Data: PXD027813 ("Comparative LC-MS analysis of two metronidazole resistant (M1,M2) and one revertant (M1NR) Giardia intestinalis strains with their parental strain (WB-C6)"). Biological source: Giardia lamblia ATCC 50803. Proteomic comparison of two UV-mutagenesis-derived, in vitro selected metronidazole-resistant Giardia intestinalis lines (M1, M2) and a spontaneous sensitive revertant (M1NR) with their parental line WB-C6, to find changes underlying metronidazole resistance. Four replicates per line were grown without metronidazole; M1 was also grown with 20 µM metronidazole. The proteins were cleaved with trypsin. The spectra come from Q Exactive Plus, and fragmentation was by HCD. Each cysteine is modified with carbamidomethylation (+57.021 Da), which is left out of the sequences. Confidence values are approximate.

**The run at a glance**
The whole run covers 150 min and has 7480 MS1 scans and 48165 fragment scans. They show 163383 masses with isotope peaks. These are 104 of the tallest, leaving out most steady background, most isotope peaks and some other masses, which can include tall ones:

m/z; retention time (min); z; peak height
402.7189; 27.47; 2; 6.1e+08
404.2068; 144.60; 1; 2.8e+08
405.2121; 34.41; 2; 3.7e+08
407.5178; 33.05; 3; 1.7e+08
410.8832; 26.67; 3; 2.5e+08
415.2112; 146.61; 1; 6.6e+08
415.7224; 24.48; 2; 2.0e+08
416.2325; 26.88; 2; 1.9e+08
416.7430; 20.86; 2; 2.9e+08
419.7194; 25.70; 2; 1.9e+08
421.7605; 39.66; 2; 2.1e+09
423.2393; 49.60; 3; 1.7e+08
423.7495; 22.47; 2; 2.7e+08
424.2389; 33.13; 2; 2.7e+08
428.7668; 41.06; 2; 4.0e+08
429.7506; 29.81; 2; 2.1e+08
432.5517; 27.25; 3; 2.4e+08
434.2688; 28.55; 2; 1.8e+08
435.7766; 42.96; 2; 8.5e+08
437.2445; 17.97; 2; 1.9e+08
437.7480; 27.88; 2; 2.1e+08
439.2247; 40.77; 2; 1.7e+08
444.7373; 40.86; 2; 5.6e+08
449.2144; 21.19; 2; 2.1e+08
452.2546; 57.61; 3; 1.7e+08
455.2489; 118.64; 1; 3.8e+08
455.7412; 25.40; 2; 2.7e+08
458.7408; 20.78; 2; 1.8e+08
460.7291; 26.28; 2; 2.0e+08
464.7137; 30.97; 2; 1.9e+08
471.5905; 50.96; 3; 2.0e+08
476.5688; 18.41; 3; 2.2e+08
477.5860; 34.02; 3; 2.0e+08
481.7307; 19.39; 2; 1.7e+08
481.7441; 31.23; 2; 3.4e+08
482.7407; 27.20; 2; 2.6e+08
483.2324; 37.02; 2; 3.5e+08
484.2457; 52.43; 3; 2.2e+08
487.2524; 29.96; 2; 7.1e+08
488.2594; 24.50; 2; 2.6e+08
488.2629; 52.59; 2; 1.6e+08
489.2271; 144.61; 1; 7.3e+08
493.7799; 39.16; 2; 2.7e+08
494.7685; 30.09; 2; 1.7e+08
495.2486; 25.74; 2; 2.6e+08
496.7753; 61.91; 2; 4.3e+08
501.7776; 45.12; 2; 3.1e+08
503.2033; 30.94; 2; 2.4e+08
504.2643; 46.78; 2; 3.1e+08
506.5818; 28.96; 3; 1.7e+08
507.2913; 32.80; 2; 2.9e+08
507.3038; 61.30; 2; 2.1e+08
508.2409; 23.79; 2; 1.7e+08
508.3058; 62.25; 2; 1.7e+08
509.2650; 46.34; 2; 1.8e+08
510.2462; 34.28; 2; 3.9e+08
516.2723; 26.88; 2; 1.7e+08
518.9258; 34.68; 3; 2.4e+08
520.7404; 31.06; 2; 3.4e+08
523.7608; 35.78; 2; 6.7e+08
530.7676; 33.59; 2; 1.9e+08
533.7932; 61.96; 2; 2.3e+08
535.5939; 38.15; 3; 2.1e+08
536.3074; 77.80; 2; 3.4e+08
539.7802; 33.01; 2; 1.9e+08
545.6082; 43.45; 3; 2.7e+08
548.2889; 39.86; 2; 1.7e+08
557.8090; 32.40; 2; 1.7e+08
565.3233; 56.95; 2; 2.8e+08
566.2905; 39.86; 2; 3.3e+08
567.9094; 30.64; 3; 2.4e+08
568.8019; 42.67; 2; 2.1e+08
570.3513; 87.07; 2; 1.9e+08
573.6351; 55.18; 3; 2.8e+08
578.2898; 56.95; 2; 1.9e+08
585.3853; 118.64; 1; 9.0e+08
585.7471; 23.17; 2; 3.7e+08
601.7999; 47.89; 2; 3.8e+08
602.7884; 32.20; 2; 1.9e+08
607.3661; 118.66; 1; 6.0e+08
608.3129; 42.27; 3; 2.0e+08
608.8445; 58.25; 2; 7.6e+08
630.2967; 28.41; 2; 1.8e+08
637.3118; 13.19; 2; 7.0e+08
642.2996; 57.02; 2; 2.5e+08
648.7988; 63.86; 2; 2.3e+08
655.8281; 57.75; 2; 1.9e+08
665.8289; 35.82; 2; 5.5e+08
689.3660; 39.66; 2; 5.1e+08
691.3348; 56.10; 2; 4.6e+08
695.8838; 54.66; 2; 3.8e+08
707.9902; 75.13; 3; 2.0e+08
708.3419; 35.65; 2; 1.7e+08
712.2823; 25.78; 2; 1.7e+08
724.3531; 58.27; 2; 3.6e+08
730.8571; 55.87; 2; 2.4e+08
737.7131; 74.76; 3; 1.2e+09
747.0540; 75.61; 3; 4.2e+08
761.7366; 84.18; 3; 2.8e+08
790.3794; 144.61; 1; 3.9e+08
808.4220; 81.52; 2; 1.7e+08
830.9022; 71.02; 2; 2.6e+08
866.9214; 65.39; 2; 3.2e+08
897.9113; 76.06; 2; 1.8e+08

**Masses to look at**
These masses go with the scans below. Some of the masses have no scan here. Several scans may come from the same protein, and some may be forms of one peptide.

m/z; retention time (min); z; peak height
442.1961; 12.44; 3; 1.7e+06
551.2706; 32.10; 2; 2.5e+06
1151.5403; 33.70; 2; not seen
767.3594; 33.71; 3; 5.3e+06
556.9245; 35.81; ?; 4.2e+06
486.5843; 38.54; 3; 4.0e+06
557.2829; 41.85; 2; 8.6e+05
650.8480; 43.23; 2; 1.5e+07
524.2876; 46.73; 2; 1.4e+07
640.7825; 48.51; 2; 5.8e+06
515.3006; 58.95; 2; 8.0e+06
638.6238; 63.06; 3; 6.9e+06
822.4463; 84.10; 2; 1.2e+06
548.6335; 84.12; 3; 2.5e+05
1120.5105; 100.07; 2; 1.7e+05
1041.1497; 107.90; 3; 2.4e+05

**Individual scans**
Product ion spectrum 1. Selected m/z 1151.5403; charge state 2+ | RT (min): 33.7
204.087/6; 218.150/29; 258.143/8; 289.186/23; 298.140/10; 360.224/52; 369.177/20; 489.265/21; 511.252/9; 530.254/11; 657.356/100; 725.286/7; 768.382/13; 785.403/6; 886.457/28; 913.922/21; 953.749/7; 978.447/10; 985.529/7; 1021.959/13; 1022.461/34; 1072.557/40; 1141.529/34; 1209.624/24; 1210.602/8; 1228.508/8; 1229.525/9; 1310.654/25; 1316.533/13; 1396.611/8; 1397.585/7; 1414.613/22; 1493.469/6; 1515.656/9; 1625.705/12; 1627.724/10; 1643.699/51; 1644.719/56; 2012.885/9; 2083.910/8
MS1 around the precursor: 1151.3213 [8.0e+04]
Call: SAVSEGNDTETHSVTQPAEAAAK via the M+2 peak [99%]
Annotated peaks: 218.150 -> y2, 258.143 -> b3, 289.186 -> y3, 298.140 -> internal PAE, 360.224 -> y4, 369.177 -> internal PAEA, 489.265 -> y5, 511.252 -> internal PAEAAA, 657.356 -> y7, 768.382 -> y8-NH3, 785.403 -> y8, 886.457 -> y9, 913.922 -> y18++, 978.447 -> y19++, 985.529 -> y10, 1021.959 -> y20++, 1022.461 -> y20++ iso1, 1072.557 -> y11, 1141.529 -> prec-H2O++, 1209.624 -> y12, 1228.508 -> b12, 1310.654 -> y13, 1396.611 -> b14-H2O, 1397.585 -> b14-NH3, 1414.613 -> b14, 1515.656 -> b15, 1625.705 -> b16-H2O, 1643.699 -> b16

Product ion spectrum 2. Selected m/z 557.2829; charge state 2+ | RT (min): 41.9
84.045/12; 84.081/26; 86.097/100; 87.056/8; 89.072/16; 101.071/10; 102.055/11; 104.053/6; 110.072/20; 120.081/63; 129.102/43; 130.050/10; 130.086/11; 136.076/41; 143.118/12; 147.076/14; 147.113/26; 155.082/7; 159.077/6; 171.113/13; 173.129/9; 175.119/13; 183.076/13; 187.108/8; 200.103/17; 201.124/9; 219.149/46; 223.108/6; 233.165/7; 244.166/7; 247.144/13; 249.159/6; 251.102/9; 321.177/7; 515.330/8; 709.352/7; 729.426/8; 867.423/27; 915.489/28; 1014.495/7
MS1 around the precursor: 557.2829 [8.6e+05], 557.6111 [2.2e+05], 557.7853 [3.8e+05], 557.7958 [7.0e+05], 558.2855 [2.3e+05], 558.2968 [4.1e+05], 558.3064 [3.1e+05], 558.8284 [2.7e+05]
Call: VFGTGTMVSSK [99%]
Annotated peaks: 84.081 -> imm(K-NH3), 104.053 -> imm(M), 120.081 -> imm(F), 129.102 -> y1-H2O, 130.086 -> y1-NH3, 147.113 -> y1, 219.149 -> a2, 247.144 -> b2, 321.177 -> y3, 709.352 -> y7, 867.423 -> y9, 1014.495 -> y10

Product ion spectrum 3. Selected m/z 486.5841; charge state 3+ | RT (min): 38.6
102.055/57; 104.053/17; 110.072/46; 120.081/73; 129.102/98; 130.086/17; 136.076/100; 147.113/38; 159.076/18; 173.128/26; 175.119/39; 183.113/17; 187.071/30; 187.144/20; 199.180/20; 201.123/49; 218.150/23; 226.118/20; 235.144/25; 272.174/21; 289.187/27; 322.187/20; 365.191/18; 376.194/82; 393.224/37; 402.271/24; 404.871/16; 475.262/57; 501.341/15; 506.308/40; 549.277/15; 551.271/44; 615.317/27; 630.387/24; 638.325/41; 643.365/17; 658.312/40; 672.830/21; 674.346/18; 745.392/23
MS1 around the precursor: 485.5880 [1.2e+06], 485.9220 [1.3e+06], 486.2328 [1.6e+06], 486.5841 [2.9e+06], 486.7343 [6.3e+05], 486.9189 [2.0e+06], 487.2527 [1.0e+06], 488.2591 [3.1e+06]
Call: LDKAEEEHLAFR [99%]
Annotated peaks: 102.055 -> imm(E), 110.072 -> imm(H), 120.081 -> imm(F), 175.119 -> y1, 201.123 -> a2, 322.187 -> y2, 376.194 -> y3-NH3, 393.224 -> y3, 506.308 -> y4, 551.271 -> y9++, 615.317 -> y10++, 643.365 -> y5, 672.830 -> y11++

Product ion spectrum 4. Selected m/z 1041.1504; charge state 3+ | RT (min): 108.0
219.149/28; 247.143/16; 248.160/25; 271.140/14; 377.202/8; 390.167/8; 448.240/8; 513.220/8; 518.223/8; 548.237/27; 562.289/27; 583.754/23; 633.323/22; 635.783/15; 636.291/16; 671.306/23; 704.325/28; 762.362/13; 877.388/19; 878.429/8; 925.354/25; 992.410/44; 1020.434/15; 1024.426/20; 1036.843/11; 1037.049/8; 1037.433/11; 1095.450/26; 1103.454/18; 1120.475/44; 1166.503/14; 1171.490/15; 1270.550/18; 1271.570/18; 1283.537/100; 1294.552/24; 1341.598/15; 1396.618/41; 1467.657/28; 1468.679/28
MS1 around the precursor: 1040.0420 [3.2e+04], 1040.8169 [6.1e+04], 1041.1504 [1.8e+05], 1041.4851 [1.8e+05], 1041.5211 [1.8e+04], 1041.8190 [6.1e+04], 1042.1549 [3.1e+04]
Call: FVPYEQYEDVAAQLAIYQDDEANAETK via the M+1 peak [99%]
Annotated peaks: 219.149 -> a2, 247.143 -> b2, 248.160 -> y2, 271.140 -> internal AAQ, 377.202 -> y3, 390.167 -> internal PYE, 448.240 -> y4, 518.223 -> internal PYEQ, 562.289 -> y5, 633.323 -> y6, 762.362 -> y7, 877.388 -> y8, 992.410 -> y9, 1103.454 -> y10-NH3, 1120.475 -> y10, 1171.490 -> b9, 1270.550 -> b10, 1283.537 -> y11, 1341.598 -> b11, 1396.618 -> y12, 1467.657 -> y13

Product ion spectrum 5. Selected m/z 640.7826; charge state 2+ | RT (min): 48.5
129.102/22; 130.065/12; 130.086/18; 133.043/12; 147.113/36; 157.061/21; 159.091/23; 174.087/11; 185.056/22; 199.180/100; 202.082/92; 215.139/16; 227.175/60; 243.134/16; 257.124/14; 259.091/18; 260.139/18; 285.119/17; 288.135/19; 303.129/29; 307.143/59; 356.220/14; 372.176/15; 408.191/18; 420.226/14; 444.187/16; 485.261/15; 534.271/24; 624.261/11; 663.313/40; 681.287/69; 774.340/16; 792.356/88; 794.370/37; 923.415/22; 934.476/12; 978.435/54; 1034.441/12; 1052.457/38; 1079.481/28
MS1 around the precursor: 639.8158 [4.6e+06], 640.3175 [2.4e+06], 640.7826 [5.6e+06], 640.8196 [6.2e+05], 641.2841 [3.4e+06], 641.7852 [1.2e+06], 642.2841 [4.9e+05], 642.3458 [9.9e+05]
Call: SNTWEENLCK [99%]
Annotated peaks: 129.102 -> y1-H2O, 130.086 -> y1-NH3, 133.043 -> imm(C(cam)), 147.113 -> y1, 159.091 -> imm(W), 174.087 -> a2, 185.056 -> b2-NH3, 202.082 -> b2, 259.091 -> internal EE, 260.139 -> internal TW-CO, 285.119 -> b3-H2O, 288.135 -> internal TW, 303.129 -> b3, 307.143 -> y2, 420.226 -> y3, 534.271 -> y4, 663.313 -> y5, 774.340 -> y6-H2O, 792.356 -> y6, 978.435 -> y7, 1079.481 -> y8

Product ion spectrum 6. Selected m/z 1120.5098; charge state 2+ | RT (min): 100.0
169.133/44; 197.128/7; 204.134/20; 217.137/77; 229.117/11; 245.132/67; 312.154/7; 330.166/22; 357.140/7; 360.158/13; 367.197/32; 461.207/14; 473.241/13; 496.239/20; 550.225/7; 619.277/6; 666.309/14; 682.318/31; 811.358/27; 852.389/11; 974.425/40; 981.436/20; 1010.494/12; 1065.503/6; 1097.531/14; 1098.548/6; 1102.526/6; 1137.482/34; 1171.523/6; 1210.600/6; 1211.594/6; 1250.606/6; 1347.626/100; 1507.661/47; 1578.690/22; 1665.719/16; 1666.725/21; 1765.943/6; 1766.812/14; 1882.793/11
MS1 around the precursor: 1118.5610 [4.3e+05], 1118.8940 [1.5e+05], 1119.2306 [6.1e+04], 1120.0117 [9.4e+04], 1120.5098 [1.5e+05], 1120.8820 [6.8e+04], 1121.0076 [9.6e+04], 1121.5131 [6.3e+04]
Call: LMLDTSACPIYYEWEYGK via the M+1 peak [99%]
Annotated peaks: 204.134 -> y2, 217.137 -> a2, 229.117 -> internal LD, 245.132 -> b2, 312.154 -> internal LDT-H2O, 330.166 -> internal LDT, 360.158 -> internal MLD, 367.197 -> y3, 461.207 -> internal MLDT, 473.241 -> b4, 496.239 -> y4, 666.309 -> internal PIYYE, 682.318 -> y5, 811.358 -> y6, 852.389 -> internal PIYYEW, 974.425 -> y7, 1102.526 -> b10, 1137.482 -> y8, 1347.626 -> y10, 1507.661 -> y11, 1578.690 -> y12, 1665.719 -> y13, 1666.725 -> y13 iso1

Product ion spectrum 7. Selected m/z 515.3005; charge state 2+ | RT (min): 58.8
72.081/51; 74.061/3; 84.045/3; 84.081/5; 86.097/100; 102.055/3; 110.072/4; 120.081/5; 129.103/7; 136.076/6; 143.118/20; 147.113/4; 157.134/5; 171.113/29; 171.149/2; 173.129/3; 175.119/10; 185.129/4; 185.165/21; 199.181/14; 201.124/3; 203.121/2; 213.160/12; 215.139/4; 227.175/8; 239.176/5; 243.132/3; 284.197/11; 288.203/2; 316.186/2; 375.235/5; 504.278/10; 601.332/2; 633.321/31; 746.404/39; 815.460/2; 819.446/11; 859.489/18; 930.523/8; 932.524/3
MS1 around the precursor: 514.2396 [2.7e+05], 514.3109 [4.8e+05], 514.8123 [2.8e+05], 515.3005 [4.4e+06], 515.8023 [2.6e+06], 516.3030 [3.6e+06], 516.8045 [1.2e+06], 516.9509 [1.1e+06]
Call: VAILEESLR [99%]
Annotated peaks: 72.081 -> imm(V), 84.045 -> imm(E-H2O), 86.097 -> imm(L/I), 102.055 -> imm(E), 143.118 -> a2, 157.134 -> internal AI-CO, 171.113 -> b2, 173.129 -> internal SL-CO, 175.119 -> y1, 185.129 -> internal AI, 199.181 -> internal IL-CO, 201.124 -> internal SL, 215.139 -> internal LE-CO, 227.175 -> internal IL, 243.132 -> internal LE, 284.197 -> b3, 288.203 -> y2, 375.235 -> y3, 504.278 -> y4, 633.321 -> y5, 746.404 -> y6, 859.489 -> y7, 930.523 -> y8

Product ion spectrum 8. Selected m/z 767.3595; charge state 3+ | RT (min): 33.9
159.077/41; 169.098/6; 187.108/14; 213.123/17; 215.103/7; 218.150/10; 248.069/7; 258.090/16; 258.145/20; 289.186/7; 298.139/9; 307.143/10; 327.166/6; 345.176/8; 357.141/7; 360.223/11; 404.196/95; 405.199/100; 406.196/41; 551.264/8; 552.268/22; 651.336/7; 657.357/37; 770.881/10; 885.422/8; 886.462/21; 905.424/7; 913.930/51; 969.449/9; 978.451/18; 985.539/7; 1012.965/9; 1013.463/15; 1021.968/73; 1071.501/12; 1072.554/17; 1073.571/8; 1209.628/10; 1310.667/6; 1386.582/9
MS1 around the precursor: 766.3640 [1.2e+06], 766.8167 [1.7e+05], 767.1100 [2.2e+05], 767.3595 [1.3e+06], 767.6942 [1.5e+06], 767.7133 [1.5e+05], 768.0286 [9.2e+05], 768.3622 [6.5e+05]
Call: SAVSEGNDTETHSVTQPAEAAAK [99%]
Annotated peaks: 159.077 -> b2, 169.098 -> internal PA, 187.108 -> internal VS, 218.150 -> y2, 258.145 -> b3, 289.186 -> y3, 298.139 -> internal PAE, 327.166 -> b4-H2O, 345.176 -> b4, 360.223 -> y4, 657.357 -> y7, 770.881 -> y15++, 885.422 -> y17++, 886.462 -> y9, 905.424 -> y18-NH3++, 913.930 -> y18++, 969.449 -> y19-H2O++, 978.451 -> y19++, 985.539 -> y10, 1012.965 -> y20-H2O++, 1013.463 -> y20-NH3++, 1021.968 -> y20++, 1071.501 -> y21++, 1072.554 -> y11, 1209.628 -> y12, 1310.667 -> y13

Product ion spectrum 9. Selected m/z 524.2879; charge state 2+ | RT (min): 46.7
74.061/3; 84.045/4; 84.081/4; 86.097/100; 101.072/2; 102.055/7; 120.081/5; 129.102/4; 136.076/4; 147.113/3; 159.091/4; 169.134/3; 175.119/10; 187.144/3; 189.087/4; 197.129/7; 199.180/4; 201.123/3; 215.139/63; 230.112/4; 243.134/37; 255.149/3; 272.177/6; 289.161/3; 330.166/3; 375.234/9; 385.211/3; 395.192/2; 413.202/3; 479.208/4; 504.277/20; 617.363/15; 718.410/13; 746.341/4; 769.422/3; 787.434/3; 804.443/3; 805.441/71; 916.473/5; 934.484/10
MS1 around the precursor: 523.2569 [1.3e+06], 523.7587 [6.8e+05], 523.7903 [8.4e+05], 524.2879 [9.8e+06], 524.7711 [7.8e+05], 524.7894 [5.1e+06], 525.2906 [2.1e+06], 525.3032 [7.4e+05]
Call: LESTIESLR [99%]
Annotated peaks: 74.061 -> imm(T), 84.045 -> imm(E-H2O), 86.097 -> imm(L/I), 102.055 -> imm(E), 175.119 -> y1, 189.087 -> internal ST, 201.123 -> internal SL, 215.139 -> a2, 243.134 -> b2, 330.166 -> b3, 375.234 -> y3, 413.202 -> b4-H2O, 504.277 -> y4, 617.363 -> y5, 718.410 -> y6, 787.434 -> y7-H2O, 805.441 -> y7, 916.473 -> y8-H2O, 934.484 -> y8

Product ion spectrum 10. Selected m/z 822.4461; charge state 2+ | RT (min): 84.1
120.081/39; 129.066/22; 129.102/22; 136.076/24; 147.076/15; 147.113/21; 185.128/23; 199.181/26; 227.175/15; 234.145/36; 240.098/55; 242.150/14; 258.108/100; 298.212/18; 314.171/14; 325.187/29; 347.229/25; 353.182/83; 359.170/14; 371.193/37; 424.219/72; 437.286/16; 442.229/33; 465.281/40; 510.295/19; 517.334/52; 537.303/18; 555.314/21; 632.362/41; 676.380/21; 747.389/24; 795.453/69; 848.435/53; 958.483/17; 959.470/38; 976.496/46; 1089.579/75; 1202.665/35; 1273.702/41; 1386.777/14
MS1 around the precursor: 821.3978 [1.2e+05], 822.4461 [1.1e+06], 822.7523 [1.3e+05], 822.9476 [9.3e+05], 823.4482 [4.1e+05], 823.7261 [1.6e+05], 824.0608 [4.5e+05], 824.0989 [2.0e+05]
Call: EQIALLQTDN[Deamidated]GILSK [99%]
Annotated peaks: 129.102 -> y1-H2O, 147.113 -> y1, 185.128 -> internal IA, 199.181 -> internal LL-CO, 227.175 -> internal LL, 234.145 -> y2, 240.098 -> b2-H2O, 242.150 -> internal QI, 258.108 -> b2, 298.212 -> internal IAL, 347.229 -> y3, 353.182 -> b3-H2O, 371.193 -> b3, 424.219 -> b4-H2O, 442.229 -> b4, 517.334 -> y5, 537.303 -> b5-H2O, 555.314 -> b5, 632.362 -> y6, 747.389 -> y7, 848.435 -> y8, 958.483 -> y9-H2O, 959.470 -> y9-NH3, 976.496 -> y9, 1089.579 -> y10, 1202.665 -> y11, 1273.702 -> y12, 1386.777 -> y13

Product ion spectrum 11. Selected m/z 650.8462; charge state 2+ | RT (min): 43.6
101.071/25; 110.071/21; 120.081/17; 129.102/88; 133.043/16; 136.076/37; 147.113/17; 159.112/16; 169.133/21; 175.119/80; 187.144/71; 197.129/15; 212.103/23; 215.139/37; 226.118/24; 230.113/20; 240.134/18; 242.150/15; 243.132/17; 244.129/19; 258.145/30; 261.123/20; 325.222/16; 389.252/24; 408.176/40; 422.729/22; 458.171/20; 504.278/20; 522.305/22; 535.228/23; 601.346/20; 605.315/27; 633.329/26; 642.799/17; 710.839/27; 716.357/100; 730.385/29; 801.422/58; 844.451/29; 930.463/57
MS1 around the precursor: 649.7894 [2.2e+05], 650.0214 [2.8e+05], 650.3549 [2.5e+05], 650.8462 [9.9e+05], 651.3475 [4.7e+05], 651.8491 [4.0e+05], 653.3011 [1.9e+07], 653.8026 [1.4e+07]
Call: VGTLEAENAQLR [99%]
Annotated peaks: 101.071 -> imm(Q), 129.102 -> a2, 175.119 -> y1, 240.134 -> b3-H2O, 258.145 -> b3, 601.346 -> y5, 730.385 -> y6, 801.422 -> y7, 930.463 -> y8

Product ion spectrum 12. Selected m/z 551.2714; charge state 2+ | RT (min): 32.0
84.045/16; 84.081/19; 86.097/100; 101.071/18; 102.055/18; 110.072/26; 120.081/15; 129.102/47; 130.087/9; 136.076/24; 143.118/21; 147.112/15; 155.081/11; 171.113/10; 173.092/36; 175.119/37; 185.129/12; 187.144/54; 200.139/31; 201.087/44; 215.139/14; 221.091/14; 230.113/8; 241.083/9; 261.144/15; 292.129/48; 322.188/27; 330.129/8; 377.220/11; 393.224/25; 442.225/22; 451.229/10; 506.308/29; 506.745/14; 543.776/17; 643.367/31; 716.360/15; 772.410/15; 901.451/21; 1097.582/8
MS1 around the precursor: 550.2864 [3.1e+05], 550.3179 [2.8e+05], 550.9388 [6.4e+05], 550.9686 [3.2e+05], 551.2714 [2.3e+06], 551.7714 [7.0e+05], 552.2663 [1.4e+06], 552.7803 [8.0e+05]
Against scan 3, the neutral mass is about 356.20 Da lighter. Shared peaks include scan 3's y1, y2, y3, y4 and y5.
Call: AEEEHLAFR [99%]
Annotated peaks: 84.045 -> imm(E-H2O), 86.097 -> imm(L/I), 102.055 -> imm(E), 110.072 -> imm(H), 120.081 -> imm(F), 173.092 -> a2, 175.119 -> y1, 185.129 -> internal LA, 201.087 -> b2, 322.188 -> y2, 330.129 -> b3, 393.224 -> y3, 442.225 -> y7-H2O++, 451.229 -> y7++, 506.308 -> y4, 506.745 -> y8-H2O++, 643.367 -> y5, 772.410 -> y6, 901.451 -> y7

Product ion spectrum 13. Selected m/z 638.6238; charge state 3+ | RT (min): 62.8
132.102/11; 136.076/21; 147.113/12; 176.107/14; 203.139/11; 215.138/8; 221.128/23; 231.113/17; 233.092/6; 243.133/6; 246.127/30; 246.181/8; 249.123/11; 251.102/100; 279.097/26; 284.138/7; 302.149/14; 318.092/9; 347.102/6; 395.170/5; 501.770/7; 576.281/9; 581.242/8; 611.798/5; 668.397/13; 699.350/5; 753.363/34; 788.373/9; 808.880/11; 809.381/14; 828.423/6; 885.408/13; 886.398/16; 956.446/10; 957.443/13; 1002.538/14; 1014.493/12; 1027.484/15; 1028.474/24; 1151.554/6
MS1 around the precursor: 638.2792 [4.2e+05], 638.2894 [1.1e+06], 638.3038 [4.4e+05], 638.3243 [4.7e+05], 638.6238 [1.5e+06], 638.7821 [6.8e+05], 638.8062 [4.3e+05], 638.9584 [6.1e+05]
Call: DYEPWAHGECPPEVVK via the M+1 peak [99%]
Annotated peaks: 136.076 -> imm(Y), 147.113 -> y1, 246.181 -> y2, 251.102 -> a2, 279.097 -> b2, 284.138 -> internal PW, 347.102 -> internal GEC, 395.170 -> internal AHGE, 576.281 -> y10++, 611.798 -> y11++, 668.397 -> y6, 753.363 -> y13++, 808.880 -> y14-H2O++, 809.381 -> y14-H2O++ iso1, 828.423 -> y7, 1014.493 -> y9, 1151.554 -> y10

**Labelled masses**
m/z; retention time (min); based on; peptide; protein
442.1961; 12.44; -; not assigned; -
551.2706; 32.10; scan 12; AEEEHLAFR; Spindle pole protein (A8BED1)
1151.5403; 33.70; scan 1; SAVSEGNDTETHSVTQPAEAAAK via the M+2 peak; EamA-like transporter family protein (A8BA80)
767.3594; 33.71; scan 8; SAVSEGNDTETHSVTQPAEAAAK; EamA-like transporter family protein (A8BA80)
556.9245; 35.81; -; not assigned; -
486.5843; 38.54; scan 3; LDKAEEEHLAFR; Spindle pole protein (A8BED1)
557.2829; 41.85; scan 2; VFGTGTMVSSK; EamA-like transporter family protein (A8BA80)
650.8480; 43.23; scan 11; VGTLEAENAQLR; Spindle pole protein (A8BED1)
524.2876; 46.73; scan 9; LESTIESLR; Spindle pole protein (A8BED1)
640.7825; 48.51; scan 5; SNTWEENLCK; Spindle pole protein (A8BED1)
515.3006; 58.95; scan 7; VAILEESLR; Spindle pole protein (A8BED1)
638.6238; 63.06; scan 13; DYEPWAHGECPPEVVK via the M+1 peak; EamA-like transporter family protein (A8BA80)
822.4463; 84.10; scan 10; EQIALLQTDN[Deamidated]GILSK; Spindle pole protein (A8BED1)
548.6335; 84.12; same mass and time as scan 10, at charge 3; EQIALLQTDN[Deamidated]GILSK; Spindle pole protein (A8BED1)
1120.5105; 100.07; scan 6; LMLDTSACPIYYEWEYGK via the M+1 peak; EamA-like transporter family protein (A8BA80)
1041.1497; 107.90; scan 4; FVPYEQYEDVAAQLAIYQDDEANAETK via the M+1 peak; Spindle pole protein (A8BED1)

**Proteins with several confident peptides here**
- Scans 1, 2, 6, 8 and 13: 4 peptides of EamA-like transporter family protein (GL50803_0022291, A8BA80). These scans cover residues 21-65 and 110-132 of its 472 residues.
- Scans 3, 4, 5, 7, 9, 10, 11 and 12: 8 peptides of Spindle pole protein (GL50803_0021444, A8BED1). These scans cover residues 17-25, 55-66, 76-102, 194-220, 234-242 and 248-257 of its 588 residues.